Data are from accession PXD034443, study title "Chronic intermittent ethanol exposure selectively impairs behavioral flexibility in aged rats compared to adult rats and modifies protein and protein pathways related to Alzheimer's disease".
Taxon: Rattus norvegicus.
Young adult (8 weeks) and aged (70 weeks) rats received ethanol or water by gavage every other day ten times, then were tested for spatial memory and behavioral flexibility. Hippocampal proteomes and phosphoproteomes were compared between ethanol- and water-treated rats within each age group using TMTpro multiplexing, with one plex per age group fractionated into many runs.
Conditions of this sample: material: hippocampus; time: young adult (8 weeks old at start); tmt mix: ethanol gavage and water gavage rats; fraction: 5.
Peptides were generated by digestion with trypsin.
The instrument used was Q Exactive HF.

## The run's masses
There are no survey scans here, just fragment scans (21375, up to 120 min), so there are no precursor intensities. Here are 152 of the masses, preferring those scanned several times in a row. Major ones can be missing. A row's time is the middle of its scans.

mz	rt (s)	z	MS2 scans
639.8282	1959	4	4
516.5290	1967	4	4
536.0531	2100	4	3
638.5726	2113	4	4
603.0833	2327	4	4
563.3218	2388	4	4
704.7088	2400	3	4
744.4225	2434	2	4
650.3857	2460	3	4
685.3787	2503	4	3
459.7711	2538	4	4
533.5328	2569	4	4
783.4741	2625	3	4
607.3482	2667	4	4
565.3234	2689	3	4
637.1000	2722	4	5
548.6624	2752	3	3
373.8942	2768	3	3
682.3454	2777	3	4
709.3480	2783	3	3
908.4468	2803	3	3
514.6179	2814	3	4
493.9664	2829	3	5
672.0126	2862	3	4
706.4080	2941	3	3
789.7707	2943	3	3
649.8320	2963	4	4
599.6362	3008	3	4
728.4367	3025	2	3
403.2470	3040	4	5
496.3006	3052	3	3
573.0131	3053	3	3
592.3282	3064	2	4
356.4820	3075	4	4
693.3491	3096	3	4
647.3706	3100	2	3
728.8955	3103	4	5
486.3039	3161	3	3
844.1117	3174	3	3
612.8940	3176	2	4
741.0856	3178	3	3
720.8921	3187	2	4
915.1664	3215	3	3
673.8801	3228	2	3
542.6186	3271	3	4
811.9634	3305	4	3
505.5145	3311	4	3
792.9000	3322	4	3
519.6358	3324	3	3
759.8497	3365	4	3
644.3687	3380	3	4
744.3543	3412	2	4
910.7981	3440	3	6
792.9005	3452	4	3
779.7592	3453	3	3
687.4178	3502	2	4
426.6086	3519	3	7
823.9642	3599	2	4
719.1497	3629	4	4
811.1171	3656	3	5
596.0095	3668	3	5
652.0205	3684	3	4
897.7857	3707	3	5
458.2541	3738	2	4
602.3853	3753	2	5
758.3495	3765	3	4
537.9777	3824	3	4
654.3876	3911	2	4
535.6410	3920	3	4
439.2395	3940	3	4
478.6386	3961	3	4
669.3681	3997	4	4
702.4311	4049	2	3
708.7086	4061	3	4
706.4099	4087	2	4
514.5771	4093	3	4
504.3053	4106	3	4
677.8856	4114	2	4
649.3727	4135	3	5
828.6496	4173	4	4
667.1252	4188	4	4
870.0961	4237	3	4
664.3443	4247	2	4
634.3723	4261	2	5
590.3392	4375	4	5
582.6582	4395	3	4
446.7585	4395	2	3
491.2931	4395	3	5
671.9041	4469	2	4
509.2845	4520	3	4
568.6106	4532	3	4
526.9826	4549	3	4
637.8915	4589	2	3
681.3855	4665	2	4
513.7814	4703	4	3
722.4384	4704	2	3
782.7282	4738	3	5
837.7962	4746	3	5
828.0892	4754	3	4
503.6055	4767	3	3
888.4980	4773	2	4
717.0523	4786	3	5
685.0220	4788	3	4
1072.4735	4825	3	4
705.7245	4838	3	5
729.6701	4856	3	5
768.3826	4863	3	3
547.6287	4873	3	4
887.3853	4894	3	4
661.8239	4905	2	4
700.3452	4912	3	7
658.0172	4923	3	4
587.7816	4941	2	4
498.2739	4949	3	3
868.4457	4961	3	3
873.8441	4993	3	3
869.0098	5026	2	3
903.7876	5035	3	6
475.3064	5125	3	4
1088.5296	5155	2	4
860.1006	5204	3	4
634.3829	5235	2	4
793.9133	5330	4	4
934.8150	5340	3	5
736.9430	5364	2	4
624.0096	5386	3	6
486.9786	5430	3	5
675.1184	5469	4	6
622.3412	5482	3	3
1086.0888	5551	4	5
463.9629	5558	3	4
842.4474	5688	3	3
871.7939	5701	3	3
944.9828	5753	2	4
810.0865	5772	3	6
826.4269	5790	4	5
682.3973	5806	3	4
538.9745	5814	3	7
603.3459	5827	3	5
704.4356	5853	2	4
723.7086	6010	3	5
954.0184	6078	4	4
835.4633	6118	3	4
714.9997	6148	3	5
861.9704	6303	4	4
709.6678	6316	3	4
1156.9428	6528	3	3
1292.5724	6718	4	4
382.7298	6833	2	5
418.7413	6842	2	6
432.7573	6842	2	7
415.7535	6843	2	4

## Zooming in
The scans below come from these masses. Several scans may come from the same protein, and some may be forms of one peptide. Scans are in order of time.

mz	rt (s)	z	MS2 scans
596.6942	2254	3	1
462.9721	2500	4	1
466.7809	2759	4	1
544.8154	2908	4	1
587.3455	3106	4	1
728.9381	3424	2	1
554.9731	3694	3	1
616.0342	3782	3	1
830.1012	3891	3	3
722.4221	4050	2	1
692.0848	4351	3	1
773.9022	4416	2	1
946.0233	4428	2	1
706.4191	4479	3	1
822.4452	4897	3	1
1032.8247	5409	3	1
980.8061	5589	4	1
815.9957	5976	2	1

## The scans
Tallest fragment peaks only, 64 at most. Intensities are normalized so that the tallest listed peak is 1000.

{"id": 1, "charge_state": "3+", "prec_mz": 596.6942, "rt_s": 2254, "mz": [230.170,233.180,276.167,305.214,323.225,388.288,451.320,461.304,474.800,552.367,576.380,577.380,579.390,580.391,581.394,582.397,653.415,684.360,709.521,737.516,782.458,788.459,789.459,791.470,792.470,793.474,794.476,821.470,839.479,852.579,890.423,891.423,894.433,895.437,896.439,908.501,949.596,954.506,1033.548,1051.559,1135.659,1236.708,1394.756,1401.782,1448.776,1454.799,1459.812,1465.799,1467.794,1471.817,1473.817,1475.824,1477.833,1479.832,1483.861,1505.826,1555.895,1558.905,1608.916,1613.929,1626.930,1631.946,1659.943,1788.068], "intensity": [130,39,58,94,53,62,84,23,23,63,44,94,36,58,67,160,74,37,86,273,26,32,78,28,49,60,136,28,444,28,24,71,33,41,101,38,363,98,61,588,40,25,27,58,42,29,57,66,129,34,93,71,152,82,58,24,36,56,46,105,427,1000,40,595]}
Fragment matches:
451.320,y1
552.367,y2
653.415,y3
782.458,y4
839.479,y5
954.506,y6
1051.559,y7
737.516,b1
949.596,b3
1135.659,b5
1236.708,b6
821.470,y5-H2O
1033.548,y7-H2O
709.521,a1
1788.068,p
305.214,tag ion
Best match: [TMTpro]-K[TMTpro]PN[Deamidated]GETTK[TMTpro]
Assignment confidence: 99%

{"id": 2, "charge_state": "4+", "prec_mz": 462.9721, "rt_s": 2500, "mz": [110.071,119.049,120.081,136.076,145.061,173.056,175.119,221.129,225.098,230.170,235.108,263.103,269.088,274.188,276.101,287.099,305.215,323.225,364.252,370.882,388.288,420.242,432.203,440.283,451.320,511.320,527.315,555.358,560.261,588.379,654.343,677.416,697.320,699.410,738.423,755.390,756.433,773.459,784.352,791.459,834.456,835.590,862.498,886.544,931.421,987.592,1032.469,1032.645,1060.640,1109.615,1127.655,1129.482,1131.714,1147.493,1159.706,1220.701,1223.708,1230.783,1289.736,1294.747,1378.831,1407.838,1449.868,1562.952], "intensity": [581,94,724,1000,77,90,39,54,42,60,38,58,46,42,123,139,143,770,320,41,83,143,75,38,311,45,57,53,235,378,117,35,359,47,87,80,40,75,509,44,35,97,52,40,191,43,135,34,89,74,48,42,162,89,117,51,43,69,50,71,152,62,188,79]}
Fragment matches:
276.101,y2
432.203,y3
560.261,y4
697.320,y5
784.352,y6
931.421,y7
1032.469,y8
1147.493,y9
1129.482,y9-H2O
440.283,a1
527.315,a2
225.098,int. SH
235.108,int. SF
263.103,int. FD
110.071,immonium H
120.081,immonium F
136.076,immonium Y
305.215,tag ion
Best match: [TMTpro]-YSFDTFSHQRPC[Carbamidomethyl]
Assignment confidence: 99%

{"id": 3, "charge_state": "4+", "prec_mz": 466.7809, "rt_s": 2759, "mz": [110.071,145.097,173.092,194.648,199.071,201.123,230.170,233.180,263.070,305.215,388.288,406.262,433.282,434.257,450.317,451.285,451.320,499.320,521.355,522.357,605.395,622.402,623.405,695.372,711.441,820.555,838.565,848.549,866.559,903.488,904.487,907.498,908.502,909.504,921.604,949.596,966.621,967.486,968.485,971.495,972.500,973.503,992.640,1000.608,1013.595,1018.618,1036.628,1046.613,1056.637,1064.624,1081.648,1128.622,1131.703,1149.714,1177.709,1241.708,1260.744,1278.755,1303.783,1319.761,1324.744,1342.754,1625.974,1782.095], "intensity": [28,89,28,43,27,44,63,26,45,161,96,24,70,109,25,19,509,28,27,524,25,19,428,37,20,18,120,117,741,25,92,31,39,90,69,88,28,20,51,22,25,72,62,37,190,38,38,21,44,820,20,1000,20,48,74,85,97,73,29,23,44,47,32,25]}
Fragment matches:
451.320,y1
522.357,y2
623.405,y3
434.257,b1
866.559,b2
1013.595,b3
1128.622,b4
1241.708,b5
1342.754,b6
605.395,y3-H2O
848.549,b2-H2O
949.596,b3-CH4SO
1064.624,b4-CH4SO
1177.709,b5-CH4SO
1278.755,b6-CH4SO
1324.744,b6-H2O
406.262,a1
838.565,a2
145.097,int. TA-CO
173.092,int. TA
263.070,int. M[Oxidation]D
695.372,int. K[TMTpro]M[Oxidation]D
305.215,tag ion
Best match: [TMTpro]-EK[TMTpro]M[Oxidation]DLTAK[TMTpro]
Assignment confidence: 99%

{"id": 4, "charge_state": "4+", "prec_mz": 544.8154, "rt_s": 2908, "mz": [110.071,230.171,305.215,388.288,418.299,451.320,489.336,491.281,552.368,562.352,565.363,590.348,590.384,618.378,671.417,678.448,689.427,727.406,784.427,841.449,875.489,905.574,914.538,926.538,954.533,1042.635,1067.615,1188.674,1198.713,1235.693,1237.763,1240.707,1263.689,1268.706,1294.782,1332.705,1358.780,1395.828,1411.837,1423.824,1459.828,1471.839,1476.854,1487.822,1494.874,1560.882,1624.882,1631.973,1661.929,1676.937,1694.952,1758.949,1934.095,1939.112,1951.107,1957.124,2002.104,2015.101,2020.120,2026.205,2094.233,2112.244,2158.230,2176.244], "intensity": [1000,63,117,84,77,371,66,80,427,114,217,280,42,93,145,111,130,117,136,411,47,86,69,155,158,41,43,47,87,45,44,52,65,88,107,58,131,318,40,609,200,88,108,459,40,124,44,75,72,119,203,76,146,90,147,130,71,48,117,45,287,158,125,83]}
Fragment matches:
451.320,y1
552.368,y2
689.427,y3
875.489,y5
1198.713,y8
1411.837,y10
1758.949,y13
418.299,b1
489.336,b2
618.378,b3
1188.674,b8
1358.780,b10
1487.822,b11
1624.882,b12
671.417,y3-H2O
1494.874,y11-CH4SO
1694.952,y13-CH4SO
914.538,b6-CH4SO
1237.763,b9-CH4SO
1294.782,b10-CH4SO
1423.824,b11-CH4SO
1560.882,b12-CH4SO
1661.929,b13-CH4SO
590.384,a3
1459.828,a11
2176.244,p
110.071,immonium H
305.215,tag ion
Best match: [TMTpro]-IAEM[Oxidation]GRPILGEHTK[TMTpro]
Assignment confidence: 99%
Probably mixed in: [TMTpro]-EGVHGGLINK[TMTpro] (3+), giving b2 491.281, y2 565.363, b3 590.348, y3 678.448, b4 727.406, b5 784.427, b6 841.449, y6 905.574, b7 954.533, y7 1042.635, b8 1067.615

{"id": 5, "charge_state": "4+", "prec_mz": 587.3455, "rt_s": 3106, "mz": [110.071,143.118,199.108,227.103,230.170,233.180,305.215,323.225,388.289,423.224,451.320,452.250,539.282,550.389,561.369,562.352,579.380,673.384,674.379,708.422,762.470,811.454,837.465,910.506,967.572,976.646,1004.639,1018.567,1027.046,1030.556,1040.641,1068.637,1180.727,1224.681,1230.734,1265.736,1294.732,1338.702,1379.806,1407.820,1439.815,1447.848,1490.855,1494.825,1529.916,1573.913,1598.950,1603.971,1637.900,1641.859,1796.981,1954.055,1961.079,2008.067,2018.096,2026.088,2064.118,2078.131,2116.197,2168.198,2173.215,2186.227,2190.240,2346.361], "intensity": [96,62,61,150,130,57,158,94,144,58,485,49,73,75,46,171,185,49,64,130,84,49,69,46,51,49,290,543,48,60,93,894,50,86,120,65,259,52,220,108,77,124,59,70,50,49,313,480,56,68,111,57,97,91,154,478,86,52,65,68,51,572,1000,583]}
Fragment matches:
451.320,y1
550.389,y2
762.470,y4
1379.806,y9
1494.825,y10
967.572,b3
1265.736,b6
1796.981,b10
2346.361,p
305.215,tag ion
Best match: [TMTpro]-K[TMTpro]DDGLQYRPDVK[TMTpro]
Assignment confidence: 90%

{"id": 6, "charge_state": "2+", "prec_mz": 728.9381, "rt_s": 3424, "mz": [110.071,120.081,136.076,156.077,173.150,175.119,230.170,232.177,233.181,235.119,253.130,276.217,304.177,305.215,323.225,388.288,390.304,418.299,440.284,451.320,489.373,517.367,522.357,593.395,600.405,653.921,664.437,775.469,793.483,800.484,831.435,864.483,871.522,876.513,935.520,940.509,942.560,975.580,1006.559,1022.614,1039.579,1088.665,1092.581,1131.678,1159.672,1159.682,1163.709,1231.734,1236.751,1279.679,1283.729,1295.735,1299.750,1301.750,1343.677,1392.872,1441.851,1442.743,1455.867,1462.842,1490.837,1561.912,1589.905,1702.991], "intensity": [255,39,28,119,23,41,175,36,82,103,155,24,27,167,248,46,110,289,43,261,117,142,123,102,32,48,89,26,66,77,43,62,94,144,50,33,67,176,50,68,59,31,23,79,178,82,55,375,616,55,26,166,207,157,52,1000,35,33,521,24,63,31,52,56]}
Fragment matches:
451.320,y1
522.357,y2
593.395,y3
664.437,y4
940.509,y6
1039.579,y7
418.299,b1
517.367,b2
864.483,b5
935.520,b6
1006.559,b7
775.469,y5-H2O
876.513,y6-CH4SO
975.580,y7-CH4SO
600.405,b3-CH4SO
800.484,b5-CH4SO
871.522,b6-CH4SO
942.560,b7-CH4SO
390.304,a1
489.373,a2
305.215,tag ion
Best match: [TMTpro]-IVM[Oxidation]EAAAK[TMTpro]
Assignment confidence: 99%

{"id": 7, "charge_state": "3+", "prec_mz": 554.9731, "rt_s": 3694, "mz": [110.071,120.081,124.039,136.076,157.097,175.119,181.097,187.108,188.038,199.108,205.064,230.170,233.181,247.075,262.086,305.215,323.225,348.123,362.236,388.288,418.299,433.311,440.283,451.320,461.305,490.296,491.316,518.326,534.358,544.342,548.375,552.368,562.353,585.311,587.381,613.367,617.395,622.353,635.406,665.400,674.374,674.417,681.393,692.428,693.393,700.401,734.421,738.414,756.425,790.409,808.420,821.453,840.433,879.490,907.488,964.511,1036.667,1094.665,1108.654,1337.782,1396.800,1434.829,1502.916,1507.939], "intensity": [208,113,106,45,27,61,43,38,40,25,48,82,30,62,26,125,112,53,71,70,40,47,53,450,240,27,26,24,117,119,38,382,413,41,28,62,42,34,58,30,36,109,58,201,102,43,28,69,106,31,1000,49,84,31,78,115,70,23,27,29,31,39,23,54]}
Fragment matches:
451.320,y1
552.368,y2
756.425,y4
362.236,b1
461.305,b2
562.353,b3
693.393,b4
808.420,b5
907.488,b6
964.511,b7
635.406,y3-CH4SO
681.393,y3-H2O
692.428,y4-CH4SO
738.414,y4-H2O
544.342,b3-H2O
790.409,b5-H2O
433.311,a2
534.358,a3
665.400,a4
879.490,a6
157.097,int. VG
205.064,int. GM[Oxidation]
247.075,int. MD
348.123,int. TMD
305.215,tag ion
Best match: [TMTpro]-GVTMDVGM[Oxidation]TK[TMTpro]
Assignment confidence: 99%

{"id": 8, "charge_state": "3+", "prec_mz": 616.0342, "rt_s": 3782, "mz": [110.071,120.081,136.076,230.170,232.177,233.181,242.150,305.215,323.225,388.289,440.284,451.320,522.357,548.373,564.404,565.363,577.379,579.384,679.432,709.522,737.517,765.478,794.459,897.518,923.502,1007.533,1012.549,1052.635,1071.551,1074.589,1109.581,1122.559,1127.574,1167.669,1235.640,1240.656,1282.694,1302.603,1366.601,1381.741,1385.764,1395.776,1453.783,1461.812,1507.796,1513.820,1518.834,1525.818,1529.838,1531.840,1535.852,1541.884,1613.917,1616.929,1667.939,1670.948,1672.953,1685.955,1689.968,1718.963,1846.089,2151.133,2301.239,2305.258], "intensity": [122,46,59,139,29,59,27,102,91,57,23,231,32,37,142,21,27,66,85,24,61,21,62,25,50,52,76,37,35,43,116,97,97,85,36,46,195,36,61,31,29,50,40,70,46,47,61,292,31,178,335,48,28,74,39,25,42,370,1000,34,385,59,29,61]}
Fragment matches:
451.320,y1
564.404,y2
679.432,y3
794.459,y4
923.502,y5
1109.581,y6
737.517,b1
1052.635,b3
1167.669,b4
1282.694,b5
1395.776,b6
709.522,a1
1846.089,p
305.215,tag ion
Best match: [TMTpro]-K[TMTpro]WEDDLK[TMTpro]
Assignment confidence: 99%

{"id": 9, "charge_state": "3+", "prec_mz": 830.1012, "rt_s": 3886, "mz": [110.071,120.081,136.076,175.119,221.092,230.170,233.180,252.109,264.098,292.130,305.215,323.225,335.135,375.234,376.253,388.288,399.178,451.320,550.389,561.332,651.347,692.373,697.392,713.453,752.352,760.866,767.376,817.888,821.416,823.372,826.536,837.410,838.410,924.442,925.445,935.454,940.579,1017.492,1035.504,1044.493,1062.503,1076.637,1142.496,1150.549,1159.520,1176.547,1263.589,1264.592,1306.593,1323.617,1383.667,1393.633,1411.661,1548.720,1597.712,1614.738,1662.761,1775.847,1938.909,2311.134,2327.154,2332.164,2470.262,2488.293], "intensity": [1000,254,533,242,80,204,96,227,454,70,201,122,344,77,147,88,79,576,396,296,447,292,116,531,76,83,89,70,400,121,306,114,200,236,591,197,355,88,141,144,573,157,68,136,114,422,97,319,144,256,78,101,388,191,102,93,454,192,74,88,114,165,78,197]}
Fragment matches:
451.320,y1
550.389,y2
713.453,y3
826.536,y4
940.579,y5
376.253,b1
561.332,b3
692.373,b4
821.416,b5
935.454,b6
1150.549,b8
1264.592,b9
1411.661,b10
1548.720,b11
1662.761,b12
1775.847,b13
1938.909,b14
823.372,b12-NH3++
1383.667,a10
2488.293,p
252.109,int. HN
399.178,int. NFH
110.071,immonium H
120.081,immonium F
136.076,immonium Y
305.215,tag ion
Best match: [TMTpro]-AGQMENTNNFHNLYVK[TMTpro]
Assignment confidence: 99%

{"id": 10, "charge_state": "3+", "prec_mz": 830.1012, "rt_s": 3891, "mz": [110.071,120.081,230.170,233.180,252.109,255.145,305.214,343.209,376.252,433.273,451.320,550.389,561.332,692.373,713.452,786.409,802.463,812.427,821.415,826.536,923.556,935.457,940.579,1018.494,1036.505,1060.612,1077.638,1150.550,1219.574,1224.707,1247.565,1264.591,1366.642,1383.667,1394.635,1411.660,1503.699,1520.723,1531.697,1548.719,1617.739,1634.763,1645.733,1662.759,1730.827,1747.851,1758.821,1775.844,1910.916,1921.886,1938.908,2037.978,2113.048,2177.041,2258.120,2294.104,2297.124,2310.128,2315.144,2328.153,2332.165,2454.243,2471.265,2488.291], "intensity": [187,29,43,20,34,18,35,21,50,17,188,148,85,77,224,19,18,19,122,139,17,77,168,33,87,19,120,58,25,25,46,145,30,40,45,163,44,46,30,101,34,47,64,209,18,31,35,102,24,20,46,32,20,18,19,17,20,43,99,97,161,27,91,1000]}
Same precursor as scan 9 and at about the same time. Shared peaks include scan 9's b12, b13, b14, y1, y2, y3, y4 and y5.
Fragment matches:
451.320,y1
550.389,y2
713.452,y3
826.536,y4
940.579,y5
1077.638,y6
1224.707,y7
2113.048,y15
376.252,b1
433.273,b2
561.332,b3
692.373,b4
821.415,b5
935.457,b6
1036.505,b7
1150.550,b8
1264.591,b9
1411.660,b10
1548.719,b11
1662.759,b12
1775.844,b13
1938.908,b14
2037.978,b15
923.556,y5-NH3
1060.612,y6-NH3
1018.494,b7-H2O
1247.565,b9-NH3
1394.635,b10-NH3
1531.697,b11-NH3
1645.733,b12-NH3
1758.821,b13-NH3
1921.886,b14-NH3
1383.667,a10
1520.723,a11
1634.763,a12
1747.851,a13
1910.916,a14
2488.291,p
252.109,int. HN
110.071,immonium H
120.081,immonium F
305.214,tag ion
Best match: [TMTpro]-AGQMENTNNFHNLYVK[TMTpro]
Assignment confidence: 99%

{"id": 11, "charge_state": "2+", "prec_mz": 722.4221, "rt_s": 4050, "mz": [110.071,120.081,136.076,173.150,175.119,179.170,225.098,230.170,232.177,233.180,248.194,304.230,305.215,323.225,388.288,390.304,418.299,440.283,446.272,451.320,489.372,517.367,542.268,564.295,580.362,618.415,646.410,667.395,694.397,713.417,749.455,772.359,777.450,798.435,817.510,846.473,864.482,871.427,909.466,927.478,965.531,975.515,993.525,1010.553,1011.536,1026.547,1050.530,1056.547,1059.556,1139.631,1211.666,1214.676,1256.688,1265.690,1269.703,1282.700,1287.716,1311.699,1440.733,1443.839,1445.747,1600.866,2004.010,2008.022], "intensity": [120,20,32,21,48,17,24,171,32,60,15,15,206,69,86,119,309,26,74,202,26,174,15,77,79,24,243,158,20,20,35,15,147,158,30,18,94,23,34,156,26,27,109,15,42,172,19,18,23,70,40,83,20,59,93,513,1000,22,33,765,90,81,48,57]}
Fragment matches:
451.320,y1
580.362,y2
667.395,y3
798.435,y4
927.478,y5
1026.547,y6
418.299,b1
517.367,b2
646.410,b3
777.450,b4
864.482,b5
993.525,b6
909.466,y5-H2O
846.473,b5-H2O
975.515,b6-H2O
390.304,a1
489.372,a2
618.415,a3
749.455,a4
965.531,a6
713.417,p-H2O++
1443.839,p
305.215,tag ion
Best match: [TMTpro]-LVEMSEK[TMTpro]
Assignment confidence: 99%

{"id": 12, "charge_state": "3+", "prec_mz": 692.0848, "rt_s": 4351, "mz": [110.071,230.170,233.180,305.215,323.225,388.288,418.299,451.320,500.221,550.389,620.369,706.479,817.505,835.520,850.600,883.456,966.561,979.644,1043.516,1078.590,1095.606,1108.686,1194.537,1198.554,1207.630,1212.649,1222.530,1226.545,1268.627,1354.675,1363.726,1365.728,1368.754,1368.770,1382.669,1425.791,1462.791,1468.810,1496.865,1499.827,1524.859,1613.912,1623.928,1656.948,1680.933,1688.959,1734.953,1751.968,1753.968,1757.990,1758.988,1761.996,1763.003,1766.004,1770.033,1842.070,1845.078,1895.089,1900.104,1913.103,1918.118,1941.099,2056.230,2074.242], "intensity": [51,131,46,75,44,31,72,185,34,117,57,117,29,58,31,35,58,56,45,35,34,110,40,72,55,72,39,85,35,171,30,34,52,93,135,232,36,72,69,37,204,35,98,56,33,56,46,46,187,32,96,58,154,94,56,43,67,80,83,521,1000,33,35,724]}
Fragment matches:
451.320,y1
550.389,y2
706.479,y4
835.520,y5
966.561,y6
1095.606,y7
1656.948,y9
418.299,b1
850.600,b2
979.644,b3
1108.686,b4
620.369,b5++
1368.770,b6
1425.791,b7
1524.859,b8
1623.928,b9
817.505,y5-H2O
1207.630,y8-NH3
1496.865,a8
2074.242,p
305.215,tag ion
Best match: [TMTpro]-LK[TMTpro]EEMEGVVK[TMTpro]
Assignment confidence: 99%

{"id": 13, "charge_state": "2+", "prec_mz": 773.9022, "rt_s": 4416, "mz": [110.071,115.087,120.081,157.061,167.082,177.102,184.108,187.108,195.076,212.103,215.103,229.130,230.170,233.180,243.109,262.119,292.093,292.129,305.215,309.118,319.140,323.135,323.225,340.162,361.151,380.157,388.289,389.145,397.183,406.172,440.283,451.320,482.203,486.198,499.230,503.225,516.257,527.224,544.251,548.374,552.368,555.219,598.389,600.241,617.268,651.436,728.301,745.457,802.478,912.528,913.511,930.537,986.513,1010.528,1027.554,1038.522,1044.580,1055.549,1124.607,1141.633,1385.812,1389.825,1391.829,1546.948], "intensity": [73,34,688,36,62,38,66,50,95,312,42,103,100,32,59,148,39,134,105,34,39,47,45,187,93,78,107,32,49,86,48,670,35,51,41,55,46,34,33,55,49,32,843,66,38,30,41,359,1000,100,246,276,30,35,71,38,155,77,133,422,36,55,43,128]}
Fragment matches:
451.320,y1
598.389,y2
745.457,y3
802.478,y4
930.537,y5
1044.580,y6
1141.633,y7
292.129,b3
406.172,b4
503.225,b5
617.268,b6
913.511,y5-NH3
1027.554,y6-NH3
1124.607,y7-NH3
389.145,b4-NH3
486.198,b5-NH3
600.241,b6-NH3
728.301,b7-NH3
184.108,int. NP-CO
212.103,int. NP
243.109,int. NQ
262.119,int. FN
319.140,int. GFN
340.162,int. PNQ
397.183,int. PNQG
544.251,int. PNQGF
120.081,immonium F
305.215,tag ion
Best match: SGFNPNQGFFK[TMTpro]
Assignment confidence: 99%

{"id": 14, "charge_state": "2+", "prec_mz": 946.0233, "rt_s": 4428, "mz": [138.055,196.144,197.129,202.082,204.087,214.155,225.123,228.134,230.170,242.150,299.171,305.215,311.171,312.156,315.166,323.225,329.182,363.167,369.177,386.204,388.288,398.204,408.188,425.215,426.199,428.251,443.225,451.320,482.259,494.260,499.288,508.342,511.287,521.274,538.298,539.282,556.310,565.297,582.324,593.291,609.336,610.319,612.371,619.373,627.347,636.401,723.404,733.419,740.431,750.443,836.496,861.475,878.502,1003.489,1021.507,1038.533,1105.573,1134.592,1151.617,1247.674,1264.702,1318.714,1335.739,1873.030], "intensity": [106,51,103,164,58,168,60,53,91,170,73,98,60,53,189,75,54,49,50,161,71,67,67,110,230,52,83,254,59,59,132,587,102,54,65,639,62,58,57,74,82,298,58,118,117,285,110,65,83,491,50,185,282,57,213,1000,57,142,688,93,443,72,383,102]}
Fragment matches:
451.320,y1
508.342,y2
636.401,y3
750.443,y4
878.502,y5
1038.533,y6
1151.617,y7
1264.702,y8
1335.739,y9
242.150,b2
329.182,b3
443.225,b4
556.310,b5
627.347,b6
740.431,b7
619.373,y3-NH3
733.419,y4-NH3
861.475,y5-NH3
1021.507,y6-NH3
1134.592,y7-NH3
1247.674,y8-NH3
1318.714,y9-NH3
225.123,b2-NH3
311.171,b3-H2O
312.156,b3-NH3
425.215,b4-H2O
426.199,b4-NH3
538.298,b5-H2O
539.282,b5-NH3
609.336,b6-H2O
610.319,b6-NH3
723.404,b7-NH3
836.496,b8-NH3
214.155,a2
202.082,int. SN
228.134,int. NL
299.171,int. NLA
315.166,int. LSN
386.204,int. SNLA
428.251,int. LSNL
305.215,tag ion
Best match: QLSNLALLC[Carbamidomethyl]QNQGK[TMTpro]
Assignment confidence: 99%

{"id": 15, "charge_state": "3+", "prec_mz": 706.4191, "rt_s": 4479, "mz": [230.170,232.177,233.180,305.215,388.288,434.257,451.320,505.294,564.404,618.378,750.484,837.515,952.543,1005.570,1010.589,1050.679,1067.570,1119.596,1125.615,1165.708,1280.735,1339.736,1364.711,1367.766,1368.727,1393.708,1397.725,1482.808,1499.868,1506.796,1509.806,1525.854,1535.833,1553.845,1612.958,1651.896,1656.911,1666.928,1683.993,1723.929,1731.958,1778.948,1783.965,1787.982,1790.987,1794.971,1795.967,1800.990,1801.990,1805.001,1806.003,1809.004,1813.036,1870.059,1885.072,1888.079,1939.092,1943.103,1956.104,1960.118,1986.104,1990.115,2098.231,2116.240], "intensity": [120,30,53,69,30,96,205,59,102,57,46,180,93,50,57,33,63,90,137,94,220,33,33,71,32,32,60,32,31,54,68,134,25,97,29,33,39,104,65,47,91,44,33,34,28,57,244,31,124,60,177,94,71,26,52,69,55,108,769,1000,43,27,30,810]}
Fragment matches:
451.320,y1
564.404,y2
750.484,y3
837.515,y4
952.543,y5
1067.570,y6
1499.868,y7
1612.958,y8
1683.993,y9
434.257,b1
505.294,b2
618.378,b3
1050.679,b4
1165.708,b5
1280.735,b6
1367.766,b7
1553.845,b8
1666.928,b9
1535.833,b8-H2O
1525.854,a8
305.215,tag ion
Best match: [TMTpro]-EALK[TMTpro]DDSWLK[TMTpro]
Assignment confidence: 99%

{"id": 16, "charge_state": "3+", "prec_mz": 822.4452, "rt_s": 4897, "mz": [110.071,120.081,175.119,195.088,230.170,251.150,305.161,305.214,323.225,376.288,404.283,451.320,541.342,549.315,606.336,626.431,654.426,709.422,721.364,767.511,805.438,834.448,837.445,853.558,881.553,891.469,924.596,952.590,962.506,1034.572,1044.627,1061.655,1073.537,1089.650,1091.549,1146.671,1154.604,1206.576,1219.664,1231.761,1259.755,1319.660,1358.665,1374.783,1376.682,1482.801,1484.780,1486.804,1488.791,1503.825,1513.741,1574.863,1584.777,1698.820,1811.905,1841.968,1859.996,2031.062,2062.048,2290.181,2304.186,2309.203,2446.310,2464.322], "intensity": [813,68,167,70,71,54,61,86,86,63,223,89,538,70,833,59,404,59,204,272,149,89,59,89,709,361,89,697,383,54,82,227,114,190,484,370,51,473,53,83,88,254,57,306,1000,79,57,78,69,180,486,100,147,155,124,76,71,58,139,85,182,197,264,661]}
Fragment matches:
175.119,y1
549.315,y5
606.336,y6
721.364,y7
834.448,y8
891.469,y9
962.506,y10
1091.549,y11
1206.576,y12
1319.660,y13
1376.682,y14
1513.741,y15
1584.777,y16
1698.820,y17
1811.905,y18
2062.048,y20
404.283,b1
541.342,b2
654.426,b3
767.511,b4
881.553,b5
952.590,b6
1089.650,b7
1146.671,b8
1259.755,b9
1374.783,b10
1503.825,b11
1574.863,b12
1859.996,b15
2031.062,b18
305.161,y2-NH3
1073.537,y11-H2O
1358.665,y14-H2O
1486.804,b11-NH3
1841.968,b15-H2O
376.288,a1
626.431,a3
853.558,a5
924.596,a6
1061.655,a7
1231.761,a9
195.088,int. HG
251.150,int. HL
110.071,immonium H
120.081,immonium F
305.214,tag ion
Best match: [TMTpro]-VHLLNAHGLDEAGIDGGGIFR
Assignment confidence: 99%

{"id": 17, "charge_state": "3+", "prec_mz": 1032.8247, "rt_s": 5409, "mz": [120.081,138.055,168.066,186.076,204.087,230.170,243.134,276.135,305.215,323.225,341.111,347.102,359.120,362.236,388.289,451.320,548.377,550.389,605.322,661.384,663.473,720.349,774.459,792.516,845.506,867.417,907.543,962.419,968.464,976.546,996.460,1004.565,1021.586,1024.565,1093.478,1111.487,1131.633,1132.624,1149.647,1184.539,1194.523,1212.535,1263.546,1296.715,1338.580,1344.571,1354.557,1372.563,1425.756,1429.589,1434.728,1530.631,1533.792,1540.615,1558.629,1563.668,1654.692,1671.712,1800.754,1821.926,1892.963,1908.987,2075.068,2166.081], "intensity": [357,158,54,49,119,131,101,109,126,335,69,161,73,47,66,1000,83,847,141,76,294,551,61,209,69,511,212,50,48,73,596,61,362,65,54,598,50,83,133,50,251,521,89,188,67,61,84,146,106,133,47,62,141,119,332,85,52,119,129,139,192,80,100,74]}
Fragment matches:
451.320,y1
550.389,y2
663.473,y3
792.516,y4
907.543,y5
1021.586,y6
1149.647,y7
1296.715,y8
1425.756,y9
362.236,b1
605.322,b4
720.349,b5
867.417,b6
996.460,b7
1111.487,b8
1212.535,b9
1372.563,b10
1429.589,b11
1558.629,b12
1671.712,b13
1800.754,b14
1004.565,y6-NH3
1131.633,y7-H2O
1132.624,y7-NH3
1093.478,b8-H2O
1194.523,b9-H2O
1354.557,b10-H2O
1540.615,b12-H2O
968.464,a7
1184.539,a9
1344.571,a10
1530.631,a12
243.134,int. EL
276.135,int. FQ
341.111,int. NDE-H2O
347.102,int. C[Carbamidomethyl]GE
359.120,int. NDE
120.081,immonium F
305.215,tag ion
Best match: [TMTpro]-GGGEDFEDTC[Carbamidomethyl]GELEFQNDEIVK[TMTpro]
Assignment confidence: 99%

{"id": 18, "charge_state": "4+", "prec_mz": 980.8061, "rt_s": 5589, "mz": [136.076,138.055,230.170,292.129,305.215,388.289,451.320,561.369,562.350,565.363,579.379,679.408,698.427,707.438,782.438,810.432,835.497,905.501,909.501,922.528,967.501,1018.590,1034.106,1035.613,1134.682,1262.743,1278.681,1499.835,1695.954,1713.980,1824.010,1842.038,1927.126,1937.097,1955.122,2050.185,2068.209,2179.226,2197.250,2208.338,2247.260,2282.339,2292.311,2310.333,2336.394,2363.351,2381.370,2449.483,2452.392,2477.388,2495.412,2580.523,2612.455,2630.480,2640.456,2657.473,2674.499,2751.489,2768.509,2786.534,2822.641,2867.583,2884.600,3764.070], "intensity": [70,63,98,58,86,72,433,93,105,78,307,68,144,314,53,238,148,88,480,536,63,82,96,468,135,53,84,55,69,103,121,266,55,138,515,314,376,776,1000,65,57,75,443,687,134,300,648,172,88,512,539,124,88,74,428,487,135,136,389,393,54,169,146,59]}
Fragment matches:
451.320,y1
579.379,y2
707.438,y3
835.497,y4
922.528,y5
1035.613,y6
1134.682,y7
1262.743,y8
561.369,b2
698.427,b3
1713.980,b9
1842.038,b10
1955.122,b11
2068.209,b12
2197.250,b13
2310.333,b14
2381.370,b15
2495.412,b16
2786.534,b18
1499.835,b20++
562.350,y2-NH3
905.501,y5-NH3
1018.590,y6-NH3
1695.954,b9-H2O
1937.097,b11-H2O
2050.185,b12-H2O
2179.226,b13-H2O
2292.311,b14-H2O
2363.351,b15-H2O
2477.388,b16-H2O
2640.456,b17-H2O
2768.509,b18-H2O
2867.583,b19-H2O
1927.126,a11
2282.339,a14
292.129,int. YQ
136.076,immonium Y
305.215,tag ion
Best match: QK[TMTpro]HPDK[TMTpro]EIEQLIELANYQVLSQQQK[TMTpro]
Assignment confidence: 98%

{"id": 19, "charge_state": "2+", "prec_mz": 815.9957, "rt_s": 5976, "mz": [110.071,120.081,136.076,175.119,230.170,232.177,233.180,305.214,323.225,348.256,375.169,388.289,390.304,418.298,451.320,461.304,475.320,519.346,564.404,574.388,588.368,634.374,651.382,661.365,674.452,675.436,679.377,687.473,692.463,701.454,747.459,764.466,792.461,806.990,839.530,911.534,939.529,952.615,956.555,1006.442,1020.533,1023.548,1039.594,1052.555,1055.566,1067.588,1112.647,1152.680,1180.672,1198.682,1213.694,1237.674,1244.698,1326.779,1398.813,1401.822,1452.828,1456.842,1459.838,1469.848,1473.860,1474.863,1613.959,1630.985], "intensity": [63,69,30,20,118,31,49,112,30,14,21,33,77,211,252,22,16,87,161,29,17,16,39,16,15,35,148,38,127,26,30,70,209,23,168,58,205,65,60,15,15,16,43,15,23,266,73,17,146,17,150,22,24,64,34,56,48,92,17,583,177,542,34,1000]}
Fragment matches:
451.320,y1
564.404,y2
692.463,y3
839.530,y4
952.615,y5
1112.647,y6
1213.694,y7
418.298,b1
519.346,b2
679.377,b3
792.461,b4
939.529,b5
1067.588,b6
1180.672,b7
674.452,y3-H2O
675.436,y3-NH3
661.365,b3-H2O
390.304,a1
651.382,a3
764.466,a4
911.534,a5
1039.594,a6
1152.680,a7
806.990,p-H2O++
1630.985,p
375.169,int. TC[Carbamidomethyl]L
120.081,immonium F
305.214,tag ion
Best match: [TMTpro]-LTC[Carbamidomethyl]LFQLK[TMTpro]
Assignment confidence: 99%

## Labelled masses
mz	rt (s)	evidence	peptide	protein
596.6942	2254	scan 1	[TMTpro]-K[TMTpro]PN[Deamidated]GETTK[TMTpro]	Slc8a1
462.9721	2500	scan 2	[TMTpro]-YSFDTFSHQRPC[Carbamidomethyl]	Aldh3a2
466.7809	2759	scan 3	[TMTpro]-EK[TMTpro]M[Oxidation]DLTAK[TMTpro]	Mdh1
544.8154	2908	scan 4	[TMTpro]-IAEM[Oxidation]GRPILGEHTK[TMTpro]	Slc8a1
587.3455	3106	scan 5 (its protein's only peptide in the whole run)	[TMTpro]-K[TMTpro]DDGLQYRPDVK[TMTpro]	Tmeff1 (rests on one peptide)
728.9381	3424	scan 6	[TMTpro]-IVM[Oxidation]EAAAK[TMTpro]	Aldh3a2
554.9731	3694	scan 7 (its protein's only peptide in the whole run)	[TMTpro]-GVTMDVGM[Oxidation]TK[TMTpro]	Hbs1l (rests on one peptide)
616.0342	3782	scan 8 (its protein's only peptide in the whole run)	[TMTpro]-K[TMTpro]WEDDLK[TMTpro]	Ppp1r12a (rests on one peptide)
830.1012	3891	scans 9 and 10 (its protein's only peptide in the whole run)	[TMTpro]-AGQMENTNNFHNLYVK[TMTpro]	Adcy2 (rests on one peptide)
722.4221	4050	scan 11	[TMTpro]-LVEMSEK[TMTpro]	Slc8a1 (or a close relative)
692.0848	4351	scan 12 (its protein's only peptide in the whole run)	[TMTpro]-LK[TMTpro]EEMEGVVK[TMTpro]	Tbk1 (rests on one peptide)
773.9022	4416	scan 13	SGFNPNQGFFK[TMTpro]	Ube3c
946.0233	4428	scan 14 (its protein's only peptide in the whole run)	QLSNLALLC[Carbamidomethyl]QNQGK[TMTpro]	Klc2 (rests on one peptide)
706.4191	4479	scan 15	[TMTpro]-EALK[TMTpro]DDSWLK[TMTpro]	Mdh1
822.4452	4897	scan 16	[TMTpro]-VHLLNAHGLDEAGIDGGGIFR	Ube3c
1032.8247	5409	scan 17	[TMTpro]-GGGEDFEDTC[Carbamidomethyl]GELEFQNDEIVK[TMTpro]	Slc8a1
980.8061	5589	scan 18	QK[TMTpro]HPDK[TMTpro]EIEQLIELANYQVLSQQQK[TMTpro]	Slc8a1
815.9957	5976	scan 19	[TMTpro]-LTC[Carbamidomethyl]LFQLK[TMTpro]	Ube3c

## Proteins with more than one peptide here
- Scans 1, 4, 11, 17 and 18: 5 peptides of Sodium/calcium exchanger 1 (Slc8a1, Q01728). These scans cover residues 114-121, 332-356, 580-601, 628-634 and 696-709 of its 971 residues. 1 of the peptides could also come from a close relative.
- Scans 2 and 6: 2 peptides of Aldehyde dehydrogenase family 3 member A2 (Aldh3a2, P30839). These scans cover residues 192-199 and 414-425 of its 484 residues.
- Scans 3 and 15: 2 peptides of Malate dehydrogenase, cytoplasmic (Mdh1, O88989). These scans cover residues 211-220 and 311-318 of its 334 residues.
- Scans 13, 16 and 19: 3 peptides of Ubiquitin-protein ligase E3C (Ube3c, D3ZHB7). These scans cover residues 138-145, 754-774 and 783-793 of its 1083 residues.